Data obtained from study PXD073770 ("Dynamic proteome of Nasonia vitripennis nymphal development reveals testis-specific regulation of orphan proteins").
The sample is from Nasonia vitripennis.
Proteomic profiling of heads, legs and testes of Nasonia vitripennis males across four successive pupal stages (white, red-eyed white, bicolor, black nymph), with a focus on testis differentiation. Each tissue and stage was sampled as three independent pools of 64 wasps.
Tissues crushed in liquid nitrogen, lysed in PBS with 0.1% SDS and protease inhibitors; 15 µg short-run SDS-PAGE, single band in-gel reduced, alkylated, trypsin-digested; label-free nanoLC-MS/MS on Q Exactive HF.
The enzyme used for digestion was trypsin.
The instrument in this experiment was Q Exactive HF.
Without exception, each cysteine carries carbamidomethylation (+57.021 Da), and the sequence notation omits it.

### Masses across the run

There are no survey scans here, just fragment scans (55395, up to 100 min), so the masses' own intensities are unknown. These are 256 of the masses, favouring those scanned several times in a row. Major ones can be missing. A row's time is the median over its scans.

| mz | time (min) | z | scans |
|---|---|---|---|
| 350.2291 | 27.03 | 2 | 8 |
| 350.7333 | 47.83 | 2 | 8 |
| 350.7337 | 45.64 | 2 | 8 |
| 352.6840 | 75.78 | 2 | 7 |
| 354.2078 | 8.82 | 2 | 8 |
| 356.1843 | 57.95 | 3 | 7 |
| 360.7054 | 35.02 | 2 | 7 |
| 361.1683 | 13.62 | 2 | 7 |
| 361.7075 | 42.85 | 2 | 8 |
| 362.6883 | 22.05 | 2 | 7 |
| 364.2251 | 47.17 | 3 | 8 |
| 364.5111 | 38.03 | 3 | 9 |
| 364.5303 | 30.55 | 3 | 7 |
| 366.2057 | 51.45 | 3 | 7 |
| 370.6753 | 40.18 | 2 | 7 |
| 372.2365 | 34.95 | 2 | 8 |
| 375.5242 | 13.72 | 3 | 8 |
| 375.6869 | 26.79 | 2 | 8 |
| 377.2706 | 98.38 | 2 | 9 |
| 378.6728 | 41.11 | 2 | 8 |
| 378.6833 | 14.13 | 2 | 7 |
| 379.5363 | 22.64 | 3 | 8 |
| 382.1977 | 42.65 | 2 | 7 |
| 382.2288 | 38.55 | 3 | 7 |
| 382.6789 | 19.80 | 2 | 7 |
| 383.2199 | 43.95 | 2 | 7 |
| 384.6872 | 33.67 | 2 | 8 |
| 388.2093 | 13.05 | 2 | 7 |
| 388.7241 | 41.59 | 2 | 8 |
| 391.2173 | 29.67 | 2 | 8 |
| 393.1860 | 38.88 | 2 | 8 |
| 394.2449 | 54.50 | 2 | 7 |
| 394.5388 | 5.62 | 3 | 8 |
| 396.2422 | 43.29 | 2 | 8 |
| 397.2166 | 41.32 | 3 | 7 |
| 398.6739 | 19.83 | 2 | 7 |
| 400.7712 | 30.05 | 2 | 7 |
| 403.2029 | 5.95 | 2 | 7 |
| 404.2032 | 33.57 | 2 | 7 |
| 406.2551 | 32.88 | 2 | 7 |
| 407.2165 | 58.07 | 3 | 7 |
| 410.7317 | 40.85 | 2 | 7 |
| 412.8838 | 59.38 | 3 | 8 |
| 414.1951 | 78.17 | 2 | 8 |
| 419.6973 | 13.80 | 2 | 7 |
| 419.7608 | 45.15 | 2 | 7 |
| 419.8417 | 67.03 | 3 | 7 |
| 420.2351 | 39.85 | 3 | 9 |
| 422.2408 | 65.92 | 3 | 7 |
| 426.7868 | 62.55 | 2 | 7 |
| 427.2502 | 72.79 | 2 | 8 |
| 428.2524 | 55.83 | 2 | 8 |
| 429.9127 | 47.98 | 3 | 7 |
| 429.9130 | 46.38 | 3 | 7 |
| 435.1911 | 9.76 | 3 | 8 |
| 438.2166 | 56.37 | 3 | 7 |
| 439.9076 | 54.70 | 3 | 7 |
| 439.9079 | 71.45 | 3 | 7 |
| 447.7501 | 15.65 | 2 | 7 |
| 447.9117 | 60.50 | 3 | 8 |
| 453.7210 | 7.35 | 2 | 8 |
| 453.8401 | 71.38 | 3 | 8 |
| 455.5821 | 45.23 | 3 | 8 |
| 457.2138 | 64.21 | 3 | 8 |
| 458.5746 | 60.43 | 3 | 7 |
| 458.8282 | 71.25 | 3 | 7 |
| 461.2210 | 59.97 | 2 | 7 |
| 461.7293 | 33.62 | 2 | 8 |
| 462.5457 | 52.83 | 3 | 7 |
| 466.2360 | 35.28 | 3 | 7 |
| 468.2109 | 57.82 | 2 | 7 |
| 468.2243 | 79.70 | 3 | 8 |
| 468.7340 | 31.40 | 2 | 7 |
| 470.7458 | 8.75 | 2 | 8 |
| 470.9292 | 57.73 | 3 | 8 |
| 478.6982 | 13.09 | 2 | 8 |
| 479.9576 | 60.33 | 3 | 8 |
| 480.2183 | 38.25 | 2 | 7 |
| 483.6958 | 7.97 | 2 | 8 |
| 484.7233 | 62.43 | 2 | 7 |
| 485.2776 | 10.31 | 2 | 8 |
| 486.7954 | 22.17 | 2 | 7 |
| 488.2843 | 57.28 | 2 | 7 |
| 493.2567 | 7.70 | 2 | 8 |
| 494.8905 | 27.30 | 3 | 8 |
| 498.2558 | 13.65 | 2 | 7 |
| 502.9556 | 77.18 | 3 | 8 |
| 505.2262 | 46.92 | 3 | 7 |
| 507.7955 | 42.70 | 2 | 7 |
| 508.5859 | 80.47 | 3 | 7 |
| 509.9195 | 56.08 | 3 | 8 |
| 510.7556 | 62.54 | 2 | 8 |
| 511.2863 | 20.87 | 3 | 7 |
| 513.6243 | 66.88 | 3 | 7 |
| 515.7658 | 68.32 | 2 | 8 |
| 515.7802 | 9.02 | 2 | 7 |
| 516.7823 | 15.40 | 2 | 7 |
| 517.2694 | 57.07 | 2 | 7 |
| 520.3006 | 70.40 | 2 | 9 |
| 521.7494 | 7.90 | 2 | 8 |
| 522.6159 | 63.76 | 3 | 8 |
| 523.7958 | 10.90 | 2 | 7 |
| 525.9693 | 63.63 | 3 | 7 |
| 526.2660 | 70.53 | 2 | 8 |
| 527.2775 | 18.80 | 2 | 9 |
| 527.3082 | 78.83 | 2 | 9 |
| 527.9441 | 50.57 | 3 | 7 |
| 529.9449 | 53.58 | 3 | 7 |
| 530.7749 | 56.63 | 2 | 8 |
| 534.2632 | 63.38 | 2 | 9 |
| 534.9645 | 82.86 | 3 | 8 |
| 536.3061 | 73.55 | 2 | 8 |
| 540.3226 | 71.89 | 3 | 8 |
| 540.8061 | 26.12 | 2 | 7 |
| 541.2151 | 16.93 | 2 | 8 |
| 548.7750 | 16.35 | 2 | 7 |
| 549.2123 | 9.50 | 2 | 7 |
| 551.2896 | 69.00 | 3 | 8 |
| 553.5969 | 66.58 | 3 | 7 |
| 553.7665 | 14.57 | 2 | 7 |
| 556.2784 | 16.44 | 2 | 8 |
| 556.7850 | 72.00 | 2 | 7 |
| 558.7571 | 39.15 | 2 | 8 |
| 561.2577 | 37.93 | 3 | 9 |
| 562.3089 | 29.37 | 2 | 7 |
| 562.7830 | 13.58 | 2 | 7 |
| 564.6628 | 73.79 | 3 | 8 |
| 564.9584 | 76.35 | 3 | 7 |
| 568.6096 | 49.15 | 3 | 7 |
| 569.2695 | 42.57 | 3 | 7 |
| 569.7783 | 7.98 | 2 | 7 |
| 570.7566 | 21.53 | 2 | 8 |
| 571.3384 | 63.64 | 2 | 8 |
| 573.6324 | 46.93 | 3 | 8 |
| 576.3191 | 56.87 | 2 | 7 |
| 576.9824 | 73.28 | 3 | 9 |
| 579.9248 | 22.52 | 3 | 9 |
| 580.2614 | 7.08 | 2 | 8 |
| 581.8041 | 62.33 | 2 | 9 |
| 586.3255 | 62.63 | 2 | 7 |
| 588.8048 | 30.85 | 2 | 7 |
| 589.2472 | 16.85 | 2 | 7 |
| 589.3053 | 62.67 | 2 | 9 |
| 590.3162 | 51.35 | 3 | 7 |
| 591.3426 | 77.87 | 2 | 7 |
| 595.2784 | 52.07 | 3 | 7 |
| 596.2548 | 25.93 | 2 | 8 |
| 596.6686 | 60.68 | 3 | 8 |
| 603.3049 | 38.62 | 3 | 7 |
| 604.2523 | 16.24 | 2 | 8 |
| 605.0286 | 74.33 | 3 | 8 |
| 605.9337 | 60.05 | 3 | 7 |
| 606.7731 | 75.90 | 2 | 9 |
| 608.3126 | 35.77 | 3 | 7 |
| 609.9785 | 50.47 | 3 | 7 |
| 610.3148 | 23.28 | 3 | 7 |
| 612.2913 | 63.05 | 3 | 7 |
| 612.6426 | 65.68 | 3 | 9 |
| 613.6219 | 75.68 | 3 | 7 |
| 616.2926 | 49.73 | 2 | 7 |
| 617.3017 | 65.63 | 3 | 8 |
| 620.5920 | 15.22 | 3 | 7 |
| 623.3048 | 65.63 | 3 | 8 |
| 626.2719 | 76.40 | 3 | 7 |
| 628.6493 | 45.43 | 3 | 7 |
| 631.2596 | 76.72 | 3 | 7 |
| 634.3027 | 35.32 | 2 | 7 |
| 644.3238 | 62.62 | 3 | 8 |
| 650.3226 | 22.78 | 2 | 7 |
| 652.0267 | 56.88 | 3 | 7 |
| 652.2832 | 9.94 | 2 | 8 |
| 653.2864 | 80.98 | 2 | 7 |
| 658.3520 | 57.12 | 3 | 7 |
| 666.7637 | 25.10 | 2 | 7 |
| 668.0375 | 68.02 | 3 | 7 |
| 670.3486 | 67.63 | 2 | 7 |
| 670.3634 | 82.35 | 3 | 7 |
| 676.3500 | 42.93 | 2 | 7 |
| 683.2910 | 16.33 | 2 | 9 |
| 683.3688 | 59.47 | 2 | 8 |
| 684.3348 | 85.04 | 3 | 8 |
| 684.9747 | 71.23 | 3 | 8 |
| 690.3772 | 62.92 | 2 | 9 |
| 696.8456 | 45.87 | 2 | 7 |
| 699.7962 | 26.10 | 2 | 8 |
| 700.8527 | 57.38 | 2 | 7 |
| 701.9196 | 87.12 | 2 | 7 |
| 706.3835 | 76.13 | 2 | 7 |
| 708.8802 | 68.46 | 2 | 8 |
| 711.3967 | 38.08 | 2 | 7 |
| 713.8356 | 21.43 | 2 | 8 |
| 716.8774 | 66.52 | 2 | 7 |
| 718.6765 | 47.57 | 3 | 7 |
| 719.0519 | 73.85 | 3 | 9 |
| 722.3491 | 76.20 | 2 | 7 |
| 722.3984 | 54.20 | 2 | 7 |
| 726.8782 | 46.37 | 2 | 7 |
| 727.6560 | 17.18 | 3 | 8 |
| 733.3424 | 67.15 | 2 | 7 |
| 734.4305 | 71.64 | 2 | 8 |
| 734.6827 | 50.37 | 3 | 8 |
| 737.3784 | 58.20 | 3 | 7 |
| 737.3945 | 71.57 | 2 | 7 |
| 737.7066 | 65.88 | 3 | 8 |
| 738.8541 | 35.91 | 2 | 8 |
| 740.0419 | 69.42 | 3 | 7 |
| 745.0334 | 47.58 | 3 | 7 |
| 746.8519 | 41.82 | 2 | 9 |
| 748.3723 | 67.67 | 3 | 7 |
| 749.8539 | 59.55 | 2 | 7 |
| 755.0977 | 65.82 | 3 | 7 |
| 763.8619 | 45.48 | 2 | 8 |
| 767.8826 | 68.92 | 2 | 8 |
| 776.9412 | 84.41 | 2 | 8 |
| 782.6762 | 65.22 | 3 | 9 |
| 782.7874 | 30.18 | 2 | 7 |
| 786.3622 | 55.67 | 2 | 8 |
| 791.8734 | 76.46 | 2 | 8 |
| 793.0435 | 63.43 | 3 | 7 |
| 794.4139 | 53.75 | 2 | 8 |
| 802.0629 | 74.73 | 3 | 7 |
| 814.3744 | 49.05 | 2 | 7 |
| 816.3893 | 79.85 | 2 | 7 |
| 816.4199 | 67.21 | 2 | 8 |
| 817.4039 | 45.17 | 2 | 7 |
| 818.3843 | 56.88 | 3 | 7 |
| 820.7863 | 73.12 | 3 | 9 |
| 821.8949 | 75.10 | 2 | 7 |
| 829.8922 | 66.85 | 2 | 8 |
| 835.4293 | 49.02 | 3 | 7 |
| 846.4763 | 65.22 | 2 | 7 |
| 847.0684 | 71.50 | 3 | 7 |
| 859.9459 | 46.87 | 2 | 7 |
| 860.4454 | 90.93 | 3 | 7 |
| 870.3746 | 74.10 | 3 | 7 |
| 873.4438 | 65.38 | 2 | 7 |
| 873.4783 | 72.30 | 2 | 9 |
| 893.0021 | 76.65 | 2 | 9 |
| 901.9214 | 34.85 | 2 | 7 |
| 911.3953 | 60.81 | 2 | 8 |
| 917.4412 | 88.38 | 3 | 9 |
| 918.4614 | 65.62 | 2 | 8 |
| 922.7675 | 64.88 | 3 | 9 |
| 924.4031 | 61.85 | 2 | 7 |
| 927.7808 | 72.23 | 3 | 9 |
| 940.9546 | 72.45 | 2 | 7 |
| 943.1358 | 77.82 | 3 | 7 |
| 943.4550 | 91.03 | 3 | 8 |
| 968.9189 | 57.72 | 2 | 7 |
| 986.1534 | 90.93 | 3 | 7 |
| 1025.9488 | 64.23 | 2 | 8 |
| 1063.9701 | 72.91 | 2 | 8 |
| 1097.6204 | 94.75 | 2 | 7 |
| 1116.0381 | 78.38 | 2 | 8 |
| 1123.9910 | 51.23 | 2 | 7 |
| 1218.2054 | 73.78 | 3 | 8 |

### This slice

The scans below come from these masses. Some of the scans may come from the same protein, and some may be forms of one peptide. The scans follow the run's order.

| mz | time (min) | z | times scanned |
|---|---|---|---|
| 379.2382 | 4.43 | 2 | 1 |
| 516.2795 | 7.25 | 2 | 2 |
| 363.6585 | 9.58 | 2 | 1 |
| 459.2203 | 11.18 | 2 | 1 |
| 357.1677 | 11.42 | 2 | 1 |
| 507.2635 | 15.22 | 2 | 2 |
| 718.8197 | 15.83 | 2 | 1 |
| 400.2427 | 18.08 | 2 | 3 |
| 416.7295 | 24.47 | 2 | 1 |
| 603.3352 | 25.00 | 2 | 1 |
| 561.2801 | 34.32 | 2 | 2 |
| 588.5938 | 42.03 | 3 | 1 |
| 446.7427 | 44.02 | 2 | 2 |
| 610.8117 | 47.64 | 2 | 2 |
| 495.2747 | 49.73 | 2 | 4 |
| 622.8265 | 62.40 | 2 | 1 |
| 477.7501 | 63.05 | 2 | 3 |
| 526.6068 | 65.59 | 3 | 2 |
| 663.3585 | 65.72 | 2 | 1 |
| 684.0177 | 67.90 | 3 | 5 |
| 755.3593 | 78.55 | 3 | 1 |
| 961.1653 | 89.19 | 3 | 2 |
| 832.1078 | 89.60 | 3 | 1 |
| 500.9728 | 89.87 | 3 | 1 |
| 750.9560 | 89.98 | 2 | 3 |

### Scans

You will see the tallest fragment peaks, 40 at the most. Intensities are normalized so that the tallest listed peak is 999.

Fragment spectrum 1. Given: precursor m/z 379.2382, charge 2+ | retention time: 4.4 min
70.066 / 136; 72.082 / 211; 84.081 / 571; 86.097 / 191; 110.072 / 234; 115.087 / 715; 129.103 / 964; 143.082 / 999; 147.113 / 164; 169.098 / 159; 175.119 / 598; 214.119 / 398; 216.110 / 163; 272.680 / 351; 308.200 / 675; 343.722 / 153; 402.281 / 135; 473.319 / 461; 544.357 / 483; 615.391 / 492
ID: AAAAAVKR
Estimated confidence: very strong
Annotated peaks: 72.082 imm V | 84.081 imm K-NH3 | 115.087 a2 | 143.082 b2 | 175.119 y1 | 214.119 b3 | 272.680 y5^2 | 308.200 y6^2 | 343.722 y7^2 | 402.281 y3 | 473.319 y4 | 544.357 y5 | 615.391 y6

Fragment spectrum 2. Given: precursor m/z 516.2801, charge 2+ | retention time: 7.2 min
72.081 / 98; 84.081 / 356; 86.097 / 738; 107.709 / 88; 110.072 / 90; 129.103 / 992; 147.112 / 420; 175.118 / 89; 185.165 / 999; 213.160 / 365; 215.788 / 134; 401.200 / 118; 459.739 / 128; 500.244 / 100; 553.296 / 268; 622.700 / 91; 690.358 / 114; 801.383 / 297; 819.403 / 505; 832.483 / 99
ID: IVEHYKDK
Estimated confidence: very strong
Annotated peaks: 72.081 imm V | 84.081 imm K-NH3 | 86.097 imm L/I | 110.072 imm H | 129.103 y1-H2O | 147.112 y1 | 185.165 a2 | 213.160 b2 | 401.200 y6-H2O^2 | 459.739 y7^2 | 553.296 y4 | 690.358 y5 | 801.383 y6-H2O | 819.403 y6

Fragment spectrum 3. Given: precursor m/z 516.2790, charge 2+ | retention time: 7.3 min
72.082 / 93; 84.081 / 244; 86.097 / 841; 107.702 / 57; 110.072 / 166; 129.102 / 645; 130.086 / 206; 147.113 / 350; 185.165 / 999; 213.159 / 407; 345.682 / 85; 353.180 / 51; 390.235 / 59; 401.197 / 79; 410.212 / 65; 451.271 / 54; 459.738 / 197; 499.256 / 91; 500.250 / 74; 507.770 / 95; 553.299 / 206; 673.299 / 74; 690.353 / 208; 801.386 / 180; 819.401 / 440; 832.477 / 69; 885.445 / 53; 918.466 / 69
Same precursor as scan 2 and at about the same time. Shared peaks include scan 2's b2, y1, y4, y5, y6 and y7^2.
ID: IVEHYKDK
Estimated confidence: very strong
Annotated peaks: 72.082 imm V | 84.081 imm K-NH3 | 86.097 imm L/I | 110.072 imm H | 129.102 y1-H2O | 130.086 y1-NH3 | 147.113 y1 | 185.165 a2 | 213.159 b2 | 345.682 y5^2 | 390.235 y3 | 401.197 y6-H2O^2 | 459.738 y7^2 | 507.770 parent-NH3^2 | 553.299 y4 | 690.353 y5 | 801.386 y6-H2O | 819.401 y6 | 885.445 b7 | 918.466 y7

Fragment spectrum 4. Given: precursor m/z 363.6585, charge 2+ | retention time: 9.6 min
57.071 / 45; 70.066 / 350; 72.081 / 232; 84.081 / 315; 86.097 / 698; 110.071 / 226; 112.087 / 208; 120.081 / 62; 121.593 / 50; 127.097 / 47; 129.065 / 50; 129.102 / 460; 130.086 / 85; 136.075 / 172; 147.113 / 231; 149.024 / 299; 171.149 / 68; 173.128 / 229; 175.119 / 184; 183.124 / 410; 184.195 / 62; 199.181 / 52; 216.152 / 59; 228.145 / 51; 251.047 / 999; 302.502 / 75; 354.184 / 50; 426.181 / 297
ID: unassigned

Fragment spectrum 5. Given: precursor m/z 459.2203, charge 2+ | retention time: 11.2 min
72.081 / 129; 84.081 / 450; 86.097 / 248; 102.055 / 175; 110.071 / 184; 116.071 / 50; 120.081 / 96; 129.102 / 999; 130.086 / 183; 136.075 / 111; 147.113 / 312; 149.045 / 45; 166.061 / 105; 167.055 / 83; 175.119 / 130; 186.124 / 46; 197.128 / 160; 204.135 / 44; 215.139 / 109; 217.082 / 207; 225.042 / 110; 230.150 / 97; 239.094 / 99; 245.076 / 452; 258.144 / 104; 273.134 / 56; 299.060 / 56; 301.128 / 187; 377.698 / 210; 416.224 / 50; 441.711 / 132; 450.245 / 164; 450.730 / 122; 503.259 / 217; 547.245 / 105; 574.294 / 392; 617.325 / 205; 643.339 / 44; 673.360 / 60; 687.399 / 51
ID: DEVASGSPR
Estimated confidence: very strong
Annotated peaks: 72.081 imm V | 102.055 imm E | 175.119 y1 | 217.082 a2 | 245.076 b2 | 258.144 internal VAS | 416.224 y4 | 503.259 y5 | 574.294 y6 | 673.360 y7

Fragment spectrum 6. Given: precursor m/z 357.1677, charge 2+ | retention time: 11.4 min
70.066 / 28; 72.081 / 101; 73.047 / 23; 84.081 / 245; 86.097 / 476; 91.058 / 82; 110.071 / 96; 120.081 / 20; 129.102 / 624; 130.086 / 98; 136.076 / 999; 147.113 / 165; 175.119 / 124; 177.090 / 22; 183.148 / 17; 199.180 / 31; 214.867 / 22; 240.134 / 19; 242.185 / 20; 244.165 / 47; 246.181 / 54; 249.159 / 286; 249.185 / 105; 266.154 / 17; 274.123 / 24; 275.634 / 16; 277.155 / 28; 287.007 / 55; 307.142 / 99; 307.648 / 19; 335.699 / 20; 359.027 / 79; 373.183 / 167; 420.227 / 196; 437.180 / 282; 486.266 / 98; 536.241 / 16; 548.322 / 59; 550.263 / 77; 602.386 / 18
ID: unknown

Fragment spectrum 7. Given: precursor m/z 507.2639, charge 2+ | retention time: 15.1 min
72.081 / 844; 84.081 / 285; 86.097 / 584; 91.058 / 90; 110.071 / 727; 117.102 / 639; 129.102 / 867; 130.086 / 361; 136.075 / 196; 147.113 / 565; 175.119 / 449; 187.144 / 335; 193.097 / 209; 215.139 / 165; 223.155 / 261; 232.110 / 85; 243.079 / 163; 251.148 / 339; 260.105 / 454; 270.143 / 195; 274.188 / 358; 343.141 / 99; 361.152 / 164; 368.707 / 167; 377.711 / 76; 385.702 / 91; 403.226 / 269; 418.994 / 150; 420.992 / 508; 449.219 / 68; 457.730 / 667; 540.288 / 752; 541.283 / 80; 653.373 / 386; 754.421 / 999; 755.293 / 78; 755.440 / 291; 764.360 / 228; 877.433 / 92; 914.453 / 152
ID: VCTIHEVR
Estimated confidence: very strong
Annotated peaks: 72.081 imm V | 86.097 imm L/I | 110.071 imm H | 175.119 y1 | 187.144 internal TI-CO | 215.139 internal TI | 223.155 internal IH-CO | 232.110 a2 | 251.148 internal IH | 260.105 b2 | 274.188 y2 | 343.141 b3-H2O | 361.152 b3 | 368.707 y6-H2O^2 | 377.711 y6^2 | 403.226 y3 | 449.219 y7-NH3^2 | 457.730 y7^2 | 540.288 y4 | 653.373 y5 | 754.421 y6 | 914.453 y7

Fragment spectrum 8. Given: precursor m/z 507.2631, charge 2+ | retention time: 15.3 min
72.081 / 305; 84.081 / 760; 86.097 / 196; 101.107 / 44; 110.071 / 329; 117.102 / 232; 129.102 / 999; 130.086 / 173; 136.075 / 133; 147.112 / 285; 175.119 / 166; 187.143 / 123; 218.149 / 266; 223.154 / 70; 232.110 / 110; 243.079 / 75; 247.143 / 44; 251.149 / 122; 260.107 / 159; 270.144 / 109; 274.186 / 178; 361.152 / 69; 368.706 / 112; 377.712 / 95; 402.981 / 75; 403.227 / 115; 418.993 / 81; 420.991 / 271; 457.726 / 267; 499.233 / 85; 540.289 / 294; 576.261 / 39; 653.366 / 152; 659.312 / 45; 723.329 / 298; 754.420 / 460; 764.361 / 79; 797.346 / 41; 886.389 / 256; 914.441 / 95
The same precursor as scan 7 and at about the same time. Shared peaks include that scan's y2, y3, y4, y5, y6, y6^2, y7 and y7^2.
ID: VCTIHEVR
Estimated confidence: very strong
Annotated peaks: 72.081 imm V | 86.097 imm L/I | 110.071 imm H | 175.119 y1 | 232.110 a2 | 260.107 b2 | 274.186 y2 | 361.152 b3 | 368.706 y6-H2O^2 | 377.712 y6^2 | 403.227 y3 | 457.726 y7^2 | 540.289 y4 | 653.366 y5 | 754.420 y6 | 914.441 y7

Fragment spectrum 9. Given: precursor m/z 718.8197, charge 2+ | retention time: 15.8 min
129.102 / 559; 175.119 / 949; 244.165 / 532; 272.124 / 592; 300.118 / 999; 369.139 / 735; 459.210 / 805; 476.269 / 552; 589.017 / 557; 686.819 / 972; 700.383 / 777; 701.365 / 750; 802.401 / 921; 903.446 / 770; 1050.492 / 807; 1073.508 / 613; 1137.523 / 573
ID: [+42.0106]-ADASM[+15.9949]TGEESRPK
Estimated confidence: strong
Annotated peaks: 129.102 y1-H2O | 244.165 y2 | 272.124 a3 | 300.118 b3 | 369.139 b4-H2O | 686.819 parent-CH4SO^2 | 802.401 y7 | 903.446 y8 | 1050.492 y9 | 1137.523 y10

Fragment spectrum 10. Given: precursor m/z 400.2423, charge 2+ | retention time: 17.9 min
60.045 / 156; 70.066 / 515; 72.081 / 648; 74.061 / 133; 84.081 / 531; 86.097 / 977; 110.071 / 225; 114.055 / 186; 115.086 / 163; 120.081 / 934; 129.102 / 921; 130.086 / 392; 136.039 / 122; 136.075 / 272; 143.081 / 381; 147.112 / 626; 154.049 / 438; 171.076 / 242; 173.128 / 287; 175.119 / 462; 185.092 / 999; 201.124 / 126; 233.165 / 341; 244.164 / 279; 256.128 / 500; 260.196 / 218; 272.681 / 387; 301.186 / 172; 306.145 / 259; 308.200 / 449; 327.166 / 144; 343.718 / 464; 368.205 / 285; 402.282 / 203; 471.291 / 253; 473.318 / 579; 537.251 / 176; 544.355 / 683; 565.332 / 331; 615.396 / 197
Compared with scan 1, this peptide measures about 42.01 Da heavier. Recurring here: that scan's y1, y3, y4, y5, y5^2, y6, y6^2 and y7^2. Shifted by that mass: that scan's b2 to 185.092, b3 to 256.128.
ID: [+42.0106]-AAAAAVKR
Estimated confidence: very strong
Annotated peaks: 72.081 imm V | 84.081 imm K-NH3 | 114.055 b1 | 175.119 y1 | 185.092 b2 | 256.128 b3 | 272.681 y5^2 | 308.200 y6^2 | 327.166 b4 | 343.718 y7^2 | 402.282 y3 | 473.318 y4 | 544.355 y5 | 615.396 y6

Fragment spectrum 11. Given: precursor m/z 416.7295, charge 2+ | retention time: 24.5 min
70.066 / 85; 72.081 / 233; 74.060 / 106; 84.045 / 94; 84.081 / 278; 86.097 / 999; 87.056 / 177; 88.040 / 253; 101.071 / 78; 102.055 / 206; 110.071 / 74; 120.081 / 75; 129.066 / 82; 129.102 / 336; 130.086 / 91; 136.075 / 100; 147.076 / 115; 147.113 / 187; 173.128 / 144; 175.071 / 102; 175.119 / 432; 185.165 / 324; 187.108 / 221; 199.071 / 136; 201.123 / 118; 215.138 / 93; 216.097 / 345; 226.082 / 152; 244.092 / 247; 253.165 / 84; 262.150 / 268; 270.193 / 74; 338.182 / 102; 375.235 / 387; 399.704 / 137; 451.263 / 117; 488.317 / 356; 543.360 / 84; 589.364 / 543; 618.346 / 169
ID: NETLISR
Estimated confidence: very strong
Annotated peaks: 74.060 imm T | 84.045 imm E-H2O | 86.097 imm L/I | 87.056 a1 | 102.055 imm E | 173.128 internal IS-CO | 175.119 y1 | 201.123 internal IS | 215.138 internal TL | 216.097 a2 | 226.082 b2-H2O | 244.092 b2 | 262.150 y2 | 375.235 y3 | 488.317 y4 | 589.364 y5

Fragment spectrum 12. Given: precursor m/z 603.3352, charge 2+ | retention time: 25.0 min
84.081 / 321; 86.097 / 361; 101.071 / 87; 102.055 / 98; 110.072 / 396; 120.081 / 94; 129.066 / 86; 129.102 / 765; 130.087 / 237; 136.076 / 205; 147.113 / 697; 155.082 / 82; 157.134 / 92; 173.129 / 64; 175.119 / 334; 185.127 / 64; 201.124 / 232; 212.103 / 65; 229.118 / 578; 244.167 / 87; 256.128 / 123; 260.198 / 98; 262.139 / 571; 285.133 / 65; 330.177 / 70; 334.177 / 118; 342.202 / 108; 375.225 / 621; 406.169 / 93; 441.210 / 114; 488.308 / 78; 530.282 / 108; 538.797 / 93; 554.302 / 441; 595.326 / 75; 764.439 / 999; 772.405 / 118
ID: unassigned

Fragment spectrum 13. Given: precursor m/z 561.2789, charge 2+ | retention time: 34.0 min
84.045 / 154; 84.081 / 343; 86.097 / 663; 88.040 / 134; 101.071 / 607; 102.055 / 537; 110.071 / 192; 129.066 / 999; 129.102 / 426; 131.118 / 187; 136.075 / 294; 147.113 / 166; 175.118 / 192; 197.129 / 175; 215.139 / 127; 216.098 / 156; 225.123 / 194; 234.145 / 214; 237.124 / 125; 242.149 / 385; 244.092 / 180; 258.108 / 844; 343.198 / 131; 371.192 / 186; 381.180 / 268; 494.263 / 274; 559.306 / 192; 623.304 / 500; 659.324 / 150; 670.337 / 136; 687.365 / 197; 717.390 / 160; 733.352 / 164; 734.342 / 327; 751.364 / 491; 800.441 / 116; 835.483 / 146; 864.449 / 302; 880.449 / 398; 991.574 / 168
ID: GAELQELM[+15.9949]SK
Estimated confidence: very strong
Annotated peaks: 84.045 imm E-H2O | 84.081 imm K-NH3 | 86.097 imm L/I | 101.071 a2 | 102.055 imm E | 129.066 b2 | 129.102 y1-H2O | 147.113 y1 | 234.145 y2 | 242.149 internal LQ | 258.108 b3 | 343.198 a4 | 371.192 b4 | 381.180 y3 | 494.263 y4 | 559.306 y5-CH4SO | 623.304 y5 | 687.365 y6-CH4SO | 733.352 y6-H2O | 734.342 y6-NH3 | 751.364 y6 | 864.449 y7

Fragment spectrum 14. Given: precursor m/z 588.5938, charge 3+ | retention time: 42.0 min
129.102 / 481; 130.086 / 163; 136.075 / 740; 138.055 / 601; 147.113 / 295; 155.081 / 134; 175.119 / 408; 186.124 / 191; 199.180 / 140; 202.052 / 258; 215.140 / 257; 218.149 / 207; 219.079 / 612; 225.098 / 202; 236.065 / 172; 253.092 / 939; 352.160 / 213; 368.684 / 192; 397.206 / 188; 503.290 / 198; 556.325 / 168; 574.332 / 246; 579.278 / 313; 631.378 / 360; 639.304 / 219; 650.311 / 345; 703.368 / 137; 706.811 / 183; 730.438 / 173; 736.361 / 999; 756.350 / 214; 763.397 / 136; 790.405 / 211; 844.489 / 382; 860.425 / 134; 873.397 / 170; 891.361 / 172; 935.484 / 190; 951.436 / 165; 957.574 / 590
ID: DHVNFYDHPSDYVR
Estimated confidence: strong
Annotated peaks: 136.075 imm Y | 175.119 y1 | 225.098 a2 | 253.092 b2 | 352.160 b3 | 368.684 y6^2 | 639.304 y5 | 706.811 y11^2 | 736.361 y6 | 756.350 y12^2 | 891.361 b7
Probable second peptide in the scan: YIM[+15.9949]AEYNASEATVQR [z=3] - 503.290 y4 | 574.332 y5 | 703.368 y6 | 790.405 y7

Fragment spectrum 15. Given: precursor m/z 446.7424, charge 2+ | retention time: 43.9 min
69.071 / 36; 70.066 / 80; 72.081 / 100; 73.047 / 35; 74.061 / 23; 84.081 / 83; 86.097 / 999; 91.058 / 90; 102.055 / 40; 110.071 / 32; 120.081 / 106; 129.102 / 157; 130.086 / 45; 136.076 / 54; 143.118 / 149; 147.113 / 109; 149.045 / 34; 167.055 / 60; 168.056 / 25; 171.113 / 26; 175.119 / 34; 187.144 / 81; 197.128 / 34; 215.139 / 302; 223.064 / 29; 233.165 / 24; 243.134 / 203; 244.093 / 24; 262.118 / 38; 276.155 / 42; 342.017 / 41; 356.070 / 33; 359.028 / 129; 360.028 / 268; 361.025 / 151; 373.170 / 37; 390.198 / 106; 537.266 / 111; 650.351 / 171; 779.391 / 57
ID: IEIFNEK
Estimated confidence: very strong
Annotated peaks: 84.081 imm K-NH3 | 86.097 imm L/I | 102.055 imm E | 120.081 imm F | 129.102 y1-H2O | 130.086 y1-NH3 | 147.113 y1 | 215.139 a2 | 243.134 b2 | 244.093 internal NE | 262.118 internal FN | 276.155 y2 | 373.170 y3-NH3 | 390.198 y3 | 537.266 y4 | 650.351 y5 | 779.391 y6

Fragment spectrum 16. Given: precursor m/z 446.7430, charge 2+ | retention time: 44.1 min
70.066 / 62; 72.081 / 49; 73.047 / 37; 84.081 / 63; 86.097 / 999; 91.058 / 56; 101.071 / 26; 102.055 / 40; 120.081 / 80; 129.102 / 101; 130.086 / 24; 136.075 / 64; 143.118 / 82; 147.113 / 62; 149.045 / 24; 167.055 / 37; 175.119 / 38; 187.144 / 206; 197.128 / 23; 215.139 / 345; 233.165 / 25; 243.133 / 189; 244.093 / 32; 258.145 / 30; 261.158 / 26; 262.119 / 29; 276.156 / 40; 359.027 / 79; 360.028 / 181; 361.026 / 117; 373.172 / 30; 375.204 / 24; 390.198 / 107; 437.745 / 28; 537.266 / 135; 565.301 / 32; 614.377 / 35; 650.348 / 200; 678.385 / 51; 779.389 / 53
The same precursor as scan 15 and at about the same time. The peaks in common include scan 15's b2, y1, y2, y3, y4, y5 and y6.
ID: IEIFNEK
Estimated confidence: very strong
Annotated peaks: 84.081 imm K-NH3 | 86.097 imm L/I | 102.055 imm E | 120.081 imm F | 129.102 y1-H2O | 130.086 y1-NH3 | 147.113 y1 | 215.139 a2 | 233.165 internal IF-CO | 243.133 b2 | 244.093 internal NE | 258.145 y2-H2O | 261.158 internal IF | 262.119 internal FN | 276.156 y2 | 373.172 y3-NH3 | 375.204 internal IFN | 390.198 y3 | 537.266 y4 | 650.348 y5 | 779.389 y6

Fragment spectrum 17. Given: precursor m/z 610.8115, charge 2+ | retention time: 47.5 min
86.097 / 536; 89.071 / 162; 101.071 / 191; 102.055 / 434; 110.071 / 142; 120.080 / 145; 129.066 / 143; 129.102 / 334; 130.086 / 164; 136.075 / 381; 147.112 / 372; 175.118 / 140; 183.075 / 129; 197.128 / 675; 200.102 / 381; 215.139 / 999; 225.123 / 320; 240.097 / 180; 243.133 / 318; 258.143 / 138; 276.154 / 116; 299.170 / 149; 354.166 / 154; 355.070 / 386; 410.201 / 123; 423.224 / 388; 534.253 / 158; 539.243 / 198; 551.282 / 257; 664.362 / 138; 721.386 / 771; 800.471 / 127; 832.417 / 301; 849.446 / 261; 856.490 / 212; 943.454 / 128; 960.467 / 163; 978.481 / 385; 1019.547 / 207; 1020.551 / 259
ID: ELEQGLQFEK
Estimated confidence: very strong
Annotated peaks: 86.097 imm L/I | 101.071 imm Q | 102.055 a1 | 120.080 imm F | 129.102 y1-H2O | 130.086 y1-NH3 | 147.112 y1 | 215.139 a2 | 225.123 b2-H2O | 243.133 b2 | 258.143 y2-H2O | 276.154 y2 | 299.170 internal QGL | 354.166 b3-H2O | 423.224 y3 | 534.253 y4-NH3 | 539.243 b5-H2O | 551.282 y4 | 664.362 y5 | 721.386 y6 | 832.417 y7-NH3 | 849.446 y7 | 960.467 y8-H2O | 978.481 y8

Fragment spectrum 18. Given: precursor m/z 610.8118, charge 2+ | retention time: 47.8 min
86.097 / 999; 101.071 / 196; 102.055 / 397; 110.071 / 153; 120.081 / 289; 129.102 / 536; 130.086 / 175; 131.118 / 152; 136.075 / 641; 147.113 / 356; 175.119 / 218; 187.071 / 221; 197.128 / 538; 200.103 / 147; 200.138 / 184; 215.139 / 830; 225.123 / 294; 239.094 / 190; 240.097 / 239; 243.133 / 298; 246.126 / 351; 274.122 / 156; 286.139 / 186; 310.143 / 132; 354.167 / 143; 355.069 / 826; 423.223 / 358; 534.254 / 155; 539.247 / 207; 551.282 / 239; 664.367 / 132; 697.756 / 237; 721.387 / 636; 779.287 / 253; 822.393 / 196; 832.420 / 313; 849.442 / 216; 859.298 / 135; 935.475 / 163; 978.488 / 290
Same precursor as scan 17 and at about the same time. The peaks in common include that scan's b2, y1, y3, y4, y5, y6, y7 and y8.
ID: ELEQGLQFEK
Estimated confidence: very strong
Annotated peaks: 86.097 imm L/I | 101.071 imm Q | 102.055 a1 | 120.081 imm F | 129.102 y1-H2O | 130.086 y1-NH3 | 147.113 y1 | 215.139 a2 | 225.123 b2-H2O | 243.133 b2 | 354.167 b3-H2O | 423.223 y3 | 534.254 y4-NH3 | 539.247 b5-H2O | 551.282 y4 | 664.367 y5 | 721.387 y6 | 832.420 y7-NH3 | 849.442 y7 | 978.488 y8

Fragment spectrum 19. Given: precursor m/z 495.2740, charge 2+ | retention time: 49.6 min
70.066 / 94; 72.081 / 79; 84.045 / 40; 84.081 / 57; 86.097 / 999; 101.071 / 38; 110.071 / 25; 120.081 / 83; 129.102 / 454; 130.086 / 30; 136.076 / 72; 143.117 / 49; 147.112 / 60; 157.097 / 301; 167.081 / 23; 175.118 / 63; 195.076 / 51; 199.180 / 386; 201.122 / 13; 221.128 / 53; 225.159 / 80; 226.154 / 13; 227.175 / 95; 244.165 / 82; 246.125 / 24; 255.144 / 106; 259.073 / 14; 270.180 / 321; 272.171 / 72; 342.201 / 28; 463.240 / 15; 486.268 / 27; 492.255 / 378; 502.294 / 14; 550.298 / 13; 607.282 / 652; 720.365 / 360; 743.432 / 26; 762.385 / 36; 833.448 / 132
ID: GVLIDGYPR
Estimated confidence: very strong
Annotated peaks: 70.066 imm P | 72.081 imm V | 86.097 imm L/I | 129.102 a2 | 136.076 imm Y | 157.097 b2 | 175.118 y1 | 199.180 internal LI-CO | 227.175 internal LI | 255.144 y2-NH3 | 270.180 b3 | 272.171 y2 | 342.201 internal LID | 486.268 parent-H2O^2 | 492.255 y4 | 607.282 y5 | 720.365 y6 | 833.448 y7

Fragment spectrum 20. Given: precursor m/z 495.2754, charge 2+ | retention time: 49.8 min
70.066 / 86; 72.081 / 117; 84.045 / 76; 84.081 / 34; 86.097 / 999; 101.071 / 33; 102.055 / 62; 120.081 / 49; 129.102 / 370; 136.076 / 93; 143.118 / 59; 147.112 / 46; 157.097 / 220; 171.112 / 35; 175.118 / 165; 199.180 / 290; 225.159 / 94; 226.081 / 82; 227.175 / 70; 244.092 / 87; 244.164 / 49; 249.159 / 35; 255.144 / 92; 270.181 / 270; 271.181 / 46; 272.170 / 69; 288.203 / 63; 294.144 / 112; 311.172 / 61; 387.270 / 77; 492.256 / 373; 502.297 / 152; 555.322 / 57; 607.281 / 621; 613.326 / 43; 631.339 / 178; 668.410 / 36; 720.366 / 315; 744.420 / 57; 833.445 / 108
Same precursor as scan 19 and at about the same time. Recurring here: scan 19's b2, b3, y1, y2, y4, y5, y6 and y7.
ID: GVLIDGYPR
Estimated confidence: very strong
Annotated peaks: 70.066 imm P | 72.081 imm V | 86.097 imm L/I | 129.102 a2 | 136.076 imm Y | 157.097 b2 | 175.118 y1 | 199.180 internal LI-CO | 227.175 internal LI | 255.144 y2-NH3 | 270.181 b3 | 272.170 y2 | 492.256 y4 | 607.281 y5 | 720.366 y6 | 833.445 y7
Probable second peptide in the scan: ENIEDVIR [z=2] - 244.092 b2 | 288.203 y2 | 387.270 y3 | 502.297 y4 | 631.339 y5 | 744.420 y6

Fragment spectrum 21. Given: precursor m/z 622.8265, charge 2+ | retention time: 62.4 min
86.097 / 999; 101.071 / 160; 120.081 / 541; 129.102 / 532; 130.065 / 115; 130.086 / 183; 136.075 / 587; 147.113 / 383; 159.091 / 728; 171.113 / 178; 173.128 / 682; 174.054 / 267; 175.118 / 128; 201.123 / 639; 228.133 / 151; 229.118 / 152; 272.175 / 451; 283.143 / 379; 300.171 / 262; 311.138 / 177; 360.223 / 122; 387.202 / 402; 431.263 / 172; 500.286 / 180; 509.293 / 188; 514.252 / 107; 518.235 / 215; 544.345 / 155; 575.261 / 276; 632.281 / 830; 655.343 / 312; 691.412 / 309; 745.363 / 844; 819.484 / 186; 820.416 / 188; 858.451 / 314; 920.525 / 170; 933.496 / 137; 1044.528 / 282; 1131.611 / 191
ID: TVWIIGGPGCGK
Estimated confidence: very strong
Annotated peaks: 86.097 imm L/I | 129.102 y1-H2O | 130.086 y1-NH3 | 147.113 y1 | 159.091 imm W | 171.113 internal IG | 173.128 a2 | 201.123 b2 | 228.133 internal IGG | 272.175 internal WI-CO | 300.171 internal WI | 387.202 b3 | 500.286 b4 | 514.252 y10-NH3^2 | 518.235 y5 | 575.261 y6 | 632.281 y7 | 745.363 y8 | 858.451 y9 | 1044.528 y10

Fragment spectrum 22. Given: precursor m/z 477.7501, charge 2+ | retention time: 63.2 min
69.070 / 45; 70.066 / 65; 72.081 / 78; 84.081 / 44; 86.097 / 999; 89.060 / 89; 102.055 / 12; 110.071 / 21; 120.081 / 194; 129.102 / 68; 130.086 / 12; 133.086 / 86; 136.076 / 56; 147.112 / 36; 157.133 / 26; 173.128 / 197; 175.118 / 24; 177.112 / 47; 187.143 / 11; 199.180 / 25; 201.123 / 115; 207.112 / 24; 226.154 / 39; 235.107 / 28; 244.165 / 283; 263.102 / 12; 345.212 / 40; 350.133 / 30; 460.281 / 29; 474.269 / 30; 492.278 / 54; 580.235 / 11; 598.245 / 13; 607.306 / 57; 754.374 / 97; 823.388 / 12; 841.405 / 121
ID: ISFDFTPK
Estimated confidence: very strong
Annotated peaks: 70.066 imm P | 84.081 imm K-NH3 | 86.097 imm L/I | 120.081 imm F | 129.102 y1-H2O | 130.086 y1-NH3 | 147.112 y1 | 173.128 a2 | 201.123 b2 | 207.112 internal SF-CO | 226.154 y2-H2O | 235.107 internal SF | 244.165 y2 | 263.102 internal FD | 345.212 y3 | 350.133 internal SFD | 474.269 y4-H2O | 492.278 y4 | 607.306 y5 | 754.374 y6 | 823.388 y7-H2O | 841.405 y7

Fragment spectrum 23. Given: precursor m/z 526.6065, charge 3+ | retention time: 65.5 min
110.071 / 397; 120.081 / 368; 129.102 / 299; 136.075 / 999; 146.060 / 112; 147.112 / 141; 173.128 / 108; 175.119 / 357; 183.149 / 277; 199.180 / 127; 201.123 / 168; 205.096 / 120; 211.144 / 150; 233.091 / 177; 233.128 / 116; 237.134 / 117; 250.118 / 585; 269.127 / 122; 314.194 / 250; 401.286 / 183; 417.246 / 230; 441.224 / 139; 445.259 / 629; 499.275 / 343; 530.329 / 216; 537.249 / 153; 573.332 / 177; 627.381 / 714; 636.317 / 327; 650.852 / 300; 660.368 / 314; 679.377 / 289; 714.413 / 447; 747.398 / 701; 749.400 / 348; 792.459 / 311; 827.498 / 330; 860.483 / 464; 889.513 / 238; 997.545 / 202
ID: NYGFVHLSSGDLLR
Estimated confidence: very strong
Annotated peaks: 110.071 imm H | 120.081 imm F | 136.075 imm Y | 173.128 internal LS-CO | 175.119 y1 | 201.123 internal LS | 205.096 internal GF | 237.134 internal VH | 250.118 a2 | 401.286 y3 | 441.224 internal GFVH | 499.275 y9^2 | 573.332 y5 | 650.852 y12^2 | 660.368 y6 | 747.398 y7 | 860.483 y8 | 997.545 y9
Probable second peptide in the scan: KFNM[+15.9949]VIISPILER [z=3] - 417.246 y3 | 530.329 y4 | 537.249 b4 | 627.381 y5 | 636.317 b5 | 714.413 y6 | 749.400 b6 | 827.498 y7

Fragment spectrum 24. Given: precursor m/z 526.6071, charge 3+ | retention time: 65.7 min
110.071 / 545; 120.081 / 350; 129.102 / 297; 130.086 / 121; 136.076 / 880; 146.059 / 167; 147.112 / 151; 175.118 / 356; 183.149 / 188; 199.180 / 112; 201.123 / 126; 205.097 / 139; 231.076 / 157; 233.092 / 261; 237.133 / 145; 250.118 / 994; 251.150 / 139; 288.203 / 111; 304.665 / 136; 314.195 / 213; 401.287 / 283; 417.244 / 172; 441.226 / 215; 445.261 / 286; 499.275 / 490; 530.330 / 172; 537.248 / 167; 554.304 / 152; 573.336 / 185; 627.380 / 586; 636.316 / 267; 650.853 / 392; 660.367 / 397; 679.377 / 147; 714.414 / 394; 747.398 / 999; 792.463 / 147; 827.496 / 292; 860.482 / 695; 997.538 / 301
Same precursor as scan 23 and at about the same time. Recurring here: scan 23's y3, y5, y6, y7, y8, y9, y9^2 and y12^2.
ID: NYGFVHLSSGDLLR
Estimated confidence: very strong
Annotated peaks: 110.071 imm H | 120.081 imm F | 136.076 imm Y | 175.118 y1 | 201.123 internal LS | 205.097 internal GF | 237.133 internal VH | 250.118 a2 | 251.150 internal HL | 288.203 y2 | 401.287 y3 | 441.226 internal GFVH | 499.275 y9^2 | 573.336 y5 | 650.853 y12^2 | 660.367 y6 | 747.398 y7 | 860.482 y8 | 997.538 y9
Probable second peptide in the scan: KFNM[+15.9949]VIISPILER [z=3] - 417.244 y3 | 530.330 y4 | 537.248 b4 | 627.380 y5 | 636.316 b5 | 714.414 y6 | 827.496 y7

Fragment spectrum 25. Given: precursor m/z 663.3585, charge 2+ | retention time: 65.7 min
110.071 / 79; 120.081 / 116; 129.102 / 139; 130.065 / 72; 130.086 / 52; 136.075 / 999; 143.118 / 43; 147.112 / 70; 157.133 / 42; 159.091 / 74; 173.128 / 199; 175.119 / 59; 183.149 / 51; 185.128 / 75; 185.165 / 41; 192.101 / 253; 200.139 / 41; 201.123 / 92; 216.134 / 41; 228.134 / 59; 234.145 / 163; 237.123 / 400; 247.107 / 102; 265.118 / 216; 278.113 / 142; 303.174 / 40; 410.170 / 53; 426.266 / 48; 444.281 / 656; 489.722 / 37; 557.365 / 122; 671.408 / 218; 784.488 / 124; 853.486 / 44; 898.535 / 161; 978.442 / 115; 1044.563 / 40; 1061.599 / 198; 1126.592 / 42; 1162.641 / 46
ID: YTYNINLPISK
Estimated confidence: very strong
Annotated peaks: 129.102 y1-H2O | 130.086 y1-NH3 | 136.075 imm Y | 147.112 y1 | 173.128 internal IS-CO | 200.139 internal NI-CO | 201.123 internal IS | 216.134 y2-H2O | 228.134 internal NI | 234.145 y2 | 237.123 a2 | 247.107 b2-H2O | 265.118 b2 | 278.113 internal YN | 410.170 b3-H2O | 426.266 y4-H2O | 444.281 y4 | 557.365 y5 | 671.408 y6 | 784.488 y7 | 898.535 y8 | 1044.563 y9-NH3 | 1061.599 y9 | 1162.641 y10

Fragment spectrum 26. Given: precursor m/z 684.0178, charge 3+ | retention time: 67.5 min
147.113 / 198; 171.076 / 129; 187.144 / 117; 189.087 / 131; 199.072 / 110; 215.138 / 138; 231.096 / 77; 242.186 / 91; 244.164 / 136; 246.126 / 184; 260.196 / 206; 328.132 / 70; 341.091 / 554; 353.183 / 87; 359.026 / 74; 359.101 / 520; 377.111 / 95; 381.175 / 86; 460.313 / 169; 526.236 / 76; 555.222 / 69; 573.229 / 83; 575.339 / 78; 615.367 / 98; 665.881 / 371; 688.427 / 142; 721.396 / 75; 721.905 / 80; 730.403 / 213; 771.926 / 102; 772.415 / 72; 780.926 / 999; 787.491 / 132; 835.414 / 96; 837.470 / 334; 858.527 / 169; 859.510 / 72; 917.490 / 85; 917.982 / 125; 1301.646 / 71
ID: no peptide assigned

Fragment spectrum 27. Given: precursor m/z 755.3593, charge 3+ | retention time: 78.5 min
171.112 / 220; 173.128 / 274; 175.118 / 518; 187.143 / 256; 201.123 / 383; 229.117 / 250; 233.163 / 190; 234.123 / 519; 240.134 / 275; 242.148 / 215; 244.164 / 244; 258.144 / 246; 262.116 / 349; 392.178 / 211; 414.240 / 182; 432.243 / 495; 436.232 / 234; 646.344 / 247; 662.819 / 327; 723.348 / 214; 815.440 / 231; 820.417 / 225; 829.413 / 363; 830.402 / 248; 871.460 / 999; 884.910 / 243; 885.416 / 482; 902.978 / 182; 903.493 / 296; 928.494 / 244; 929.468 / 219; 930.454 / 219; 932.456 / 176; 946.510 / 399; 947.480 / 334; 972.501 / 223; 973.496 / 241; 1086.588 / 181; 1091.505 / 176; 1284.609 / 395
ID: unknown

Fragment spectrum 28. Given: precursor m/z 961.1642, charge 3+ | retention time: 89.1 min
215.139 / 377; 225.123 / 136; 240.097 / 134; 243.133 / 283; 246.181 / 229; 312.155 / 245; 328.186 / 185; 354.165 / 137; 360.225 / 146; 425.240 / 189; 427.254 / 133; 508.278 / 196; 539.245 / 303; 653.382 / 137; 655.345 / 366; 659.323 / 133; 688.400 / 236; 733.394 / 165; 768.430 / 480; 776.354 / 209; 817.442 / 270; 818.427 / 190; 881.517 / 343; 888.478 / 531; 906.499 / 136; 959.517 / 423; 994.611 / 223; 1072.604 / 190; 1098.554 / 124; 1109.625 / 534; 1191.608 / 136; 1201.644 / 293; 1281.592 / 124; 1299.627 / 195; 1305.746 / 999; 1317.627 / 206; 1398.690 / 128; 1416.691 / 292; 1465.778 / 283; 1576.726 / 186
ID: ELEQGLQFEKDVCPVDLIIFFDVK
Estimated confidence: very strong
Annotated peaks: 215.139 a2 | 225.123 b2-H2O | 243.133 b2 | 246.181 y2 | 312.155 internal PVD | 328.186 internal VDL | 354.165 b3-H2O | 425.240 internal PVDL | 508.278 y4 | 539.245 b5-H2O | 653.382 y11^2 | 655.345 y5 | 659.323 b11^2 | 733.394 y12^2 | 768.430 y6 | 881.517 y7 | 994.611 y8 | 1109.625 y9 | 1191.608 y20^2 | 1299.627 b11-H2O | 1305.746 y11 | 1317.627 b11 | 1398.690 b12-H2O | 1416.691 b12 | 1465.778 y12 | 1576.726 b13

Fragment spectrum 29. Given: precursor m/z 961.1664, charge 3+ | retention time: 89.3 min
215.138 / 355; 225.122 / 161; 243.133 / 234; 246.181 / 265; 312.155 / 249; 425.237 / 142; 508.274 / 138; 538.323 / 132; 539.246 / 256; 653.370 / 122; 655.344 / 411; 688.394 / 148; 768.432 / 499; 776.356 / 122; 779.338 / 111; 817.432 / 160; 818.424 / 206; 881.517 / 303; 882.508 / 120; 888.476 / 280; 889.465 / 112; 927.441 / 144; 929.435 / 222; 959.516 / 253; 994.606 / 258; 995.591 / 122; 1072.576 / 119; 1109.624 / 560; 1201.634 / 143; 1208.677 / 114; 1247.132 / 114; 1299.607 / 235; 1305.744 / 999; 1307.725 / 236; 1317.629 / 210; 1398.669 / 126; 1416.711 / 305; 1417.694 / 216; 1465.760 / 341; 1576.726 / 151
Same precursor as scan 28 and at about the same time. The peaks in common include that scan's y5, y6, y7, y8, y9, y11, y11^2 and y12.
ID: ELEQGLQFEKDVCPVDLIIFFDVK
Estimated confidence: very strong
Annotated peaks: 215.138 a2 | 225.122 b2-H2O | 243.133 b2 | 246.181 y2 | 312.155 internal PVD | 425.237 internal PVDL | 508.274 y4 | 538.323 internal PVDLI | 539.246 b5-H2O | 653.370 y11^2 | 655.344 y5 | 768.432 y6 | 881.517 y7 | 927.441 b8-H2O | 994.606 y8 | 1109.624 y9 | 1208.677 y10 | 1247.132 y21-NH3^2 | 1299.607 b11-H2O | 1305.744 y11 | 1317.629 b11 | 1398.669 b12-H2O | 1416.711 b12 | 1465.760 y12 | 1576.726 b13

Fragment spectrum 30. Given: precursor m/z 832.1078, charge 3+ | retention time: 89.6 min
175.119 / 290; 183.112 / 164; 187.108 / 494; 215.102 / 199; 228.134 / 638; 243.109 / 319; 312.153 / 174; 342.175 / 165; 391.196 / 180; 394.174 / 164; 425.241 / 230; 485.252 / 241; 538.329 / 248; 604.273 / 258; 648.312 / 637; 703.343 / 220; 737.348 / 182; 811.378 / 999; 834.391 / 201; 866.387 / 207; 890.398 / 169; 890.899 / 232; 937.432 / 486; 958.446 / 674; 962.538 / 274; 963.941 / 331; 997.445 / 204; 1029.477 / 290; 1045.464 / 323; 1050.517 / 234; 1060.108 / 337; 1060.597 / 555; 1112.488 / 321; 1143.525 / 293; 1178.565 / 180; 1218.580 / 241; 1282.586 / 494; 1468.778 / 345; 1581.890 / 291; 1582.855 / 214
ID: DVCPVDLIIFFDVKNETLISR picked at isotope +1
Estimated confidence: weak
Annotated peaks: 175.119 y1 | 187.108 a2 | 215.102 b2 | 1060.108 y18^2 | 1468.778 y12 | 1581.890 y13

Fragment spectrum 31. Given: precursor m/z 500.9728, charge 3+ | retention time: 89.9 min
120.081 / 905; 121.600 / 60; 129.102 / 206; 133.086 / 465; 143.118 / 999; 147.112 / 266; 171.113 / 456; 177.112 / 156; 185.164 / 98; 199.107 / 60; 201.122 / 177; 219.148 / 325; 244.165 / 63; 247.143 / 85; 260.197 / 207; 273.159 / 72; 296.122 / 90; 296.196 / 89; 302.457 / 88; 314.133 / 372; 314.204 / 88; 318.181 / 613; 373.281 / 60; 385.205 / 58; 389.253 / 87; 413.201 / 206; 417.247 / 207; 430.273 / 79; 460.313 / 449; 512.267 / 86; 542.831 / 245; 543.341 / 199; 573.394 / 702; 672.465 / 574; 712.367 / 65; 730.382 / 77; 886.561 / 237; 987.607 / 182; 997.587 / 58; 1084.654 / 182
ID: GLFVPTDVVLSLIK
Estimated confidence: very strong
Annotated peaks: 120.081 imm F | 129.102 y1-H2O | 143.118 a2 | 147.112 y1 | 171.113 b2 | 199.107 internal PT | 201.122 internal LS | 219.148 internal FV-CO | 247.143 internal FV | 260.197 y2 | 296.122 internal PTD-H2O | 314.133 internal PTD | 318.181 b3 | 373.281 y3 | 389.253 a4 | 413.201 internal VPTD | 417.247 b4 | 460.313 y4 | 512.267 internal PTDVV | 542.831 y10^2 | 573.394 y5 | 672.465 y6 | 712.367 b7-H2O | 730.382 b7 | 886.561 y8 | 987.607 y9 | 1084.654 y10

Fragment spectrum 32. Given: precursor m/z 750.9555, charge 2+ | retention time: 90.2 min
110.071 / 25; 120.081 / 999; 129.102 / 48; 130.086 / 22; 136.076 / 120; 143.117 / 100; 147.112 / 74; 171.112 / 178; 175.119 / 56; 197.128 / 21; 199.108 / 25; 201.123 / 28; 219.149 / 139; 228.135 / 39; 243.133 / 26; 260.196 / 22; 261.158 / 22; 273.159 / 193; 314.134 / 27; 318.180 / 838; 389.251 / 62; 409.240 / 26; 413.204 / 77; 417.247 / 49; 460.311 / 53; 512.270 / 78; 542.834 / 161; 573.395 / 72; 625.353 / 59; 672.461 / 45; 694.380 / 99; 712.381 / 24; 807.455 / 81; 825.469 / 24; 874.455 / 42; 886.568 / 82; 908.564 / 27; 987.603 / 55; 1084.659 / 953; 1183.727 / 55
Same neutral mass as scan 31, at another charge and at about the same time. Shared peaks include that scan's y1, y2, y4, y5, y6, y9, y10 and y10^2.
ID: GLFVPTDVVLSLIK
Estimated confidence: very strong
Annotated peaks: 120.081 imm F | 129.102 y1-H2O | 130.086 y1-NH3 | 143.117 a2 | 147.112 y1 | 171.112 b2 | 197.128 internal VP | 199.108 internal PT | 201.123 internal LS | 260.196 y2 | 261.158 internal LF | 314.134 internal PTD | 318.180 b3 | 389.251 a4 | 413.204 internal VPTD | 417.247 b4 | 460.311 y4 | 512.270 internal PTDVV | 542.834 y10^2 | 573.395 y5 | 625.353 internal PTDVVL | 672.461 y6 | 987.603 y9 | 1084.659 y10 | 1183.727 y11

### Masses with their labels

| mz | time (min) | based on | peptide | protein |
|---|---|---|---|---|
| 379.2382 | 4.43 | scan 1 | AAAAAVKR | Uncharacterized protein (A0A7M7QNT7) |
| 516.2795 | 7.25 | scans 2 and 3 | IVEHYKDK | Uncharacterized protein (A0A7M7QNT7) |
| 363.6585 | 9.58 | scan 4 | unknown | - |
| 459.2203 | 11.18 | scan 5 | DEVASGSPR | Uncharacterized protein (A0A7M7QNT7) |
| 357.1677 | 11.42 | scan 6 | unknown | - |
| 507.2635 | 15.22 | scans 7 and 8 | VCTIHEVR | MD-2-related lipid-recognition domain-containing protein (A0A7M7TA07) |
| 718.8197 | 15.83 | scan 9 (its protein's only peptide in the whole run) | [+42.0106]-ADASM[+15.9949]TGEESRPK | Phosphomevalonate kinase (A0A7M7G5T3) (rests on one peptide) |
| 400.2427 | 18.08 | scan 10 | [+42.0106]-AAAAAVKR | Uncharacterized protein (A0A7M7QNT7) |
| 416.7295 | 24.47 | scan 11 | NETLISR | Uncharacterized protein (A0A7M7QNT7) |
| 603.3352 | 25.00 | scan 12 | unknown | - |
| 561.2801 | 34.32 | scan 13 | GAELQELM[+15.9949]SK | Uncharacterized protein (A0A7M7QNT7) |
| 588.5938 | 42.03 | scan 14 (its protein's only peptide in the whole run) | DHVNFYDHPSDYVR | Uncharacterized protein (A0A7M7G218) (rests on one peptide) |
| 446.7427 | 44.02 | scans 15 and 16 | IEIFNEK | Uncharacterized protein (A0A7M7QNT7) |
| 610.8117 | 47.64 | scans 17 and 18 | ELEQGLQFEK | Uncharacterized protein (A0A7M7QNT7) |
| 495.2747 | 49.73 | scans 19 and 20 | GVLIDGYPR | Uncharacterized protein (A0A7M7QNT7) |
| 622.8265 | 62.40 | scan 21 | TVWIIGGPGCGK | Uncharacterized protein (A0A7M7QNT7) |
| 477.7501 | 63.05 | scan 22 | ISFDFTPK | MD-2-related lipid-recognition domain-containing protein (A0A7M7TA07) |
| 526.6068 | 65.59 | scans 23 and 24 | NYGFVHLSSGDLLR | Uncharacterized protein (A0A7M7QNT7) |
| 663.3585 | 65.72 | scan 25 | YTYNINLPISK | MD-2-related lipid-recognition domain-containing protein (A0A7M7TA07) |
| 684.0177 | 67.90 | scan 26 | unknown | - |
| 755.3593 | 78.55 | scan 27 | unknown | - |
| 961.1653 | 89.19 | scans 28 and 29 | ELEQGLQFEKDVCPVDLIIFFDVK | Uncharacterized protein (A0A7M7QNT7) |
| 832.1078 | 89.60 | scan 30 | DVCPVDLIIFFDVKNETLISR picked at isotope +1 (uncertain) | Uncharacterized protein (A0A7M7QNT7), if the peptide is right |
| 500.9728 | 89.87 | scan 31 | GLFVPTDVVLSLIK | Uncharacterized protein (A0A7M7QNT7) |
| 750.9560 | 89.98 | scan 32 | GLFVPTDVVLSLIK | Uncharacterized protein (A0A7M7QNT7) |

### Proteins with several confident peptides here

- Scans 1, 2, 3, 5, 10, 11, 13, 15, 16, 17, 18, 19, 20, 21, 23, 24, 28, 29, 31 and 32: 12 peptides of Uncharacterized protein (A0A7M7QNT7). These scans cover residues 3-14, 24-70, 85-124, 129-136, 148-154 and 158-165 of its 192 residues. Scan 30 may belong here too.
- Scans 7, 8, 22 and 25: 3 peptides of MD-2-related lipid-recognition domain-containing protein (A0A7M7TA07). These scans cover residues 38-45, 68-75 and 118-128 of its 161 residues.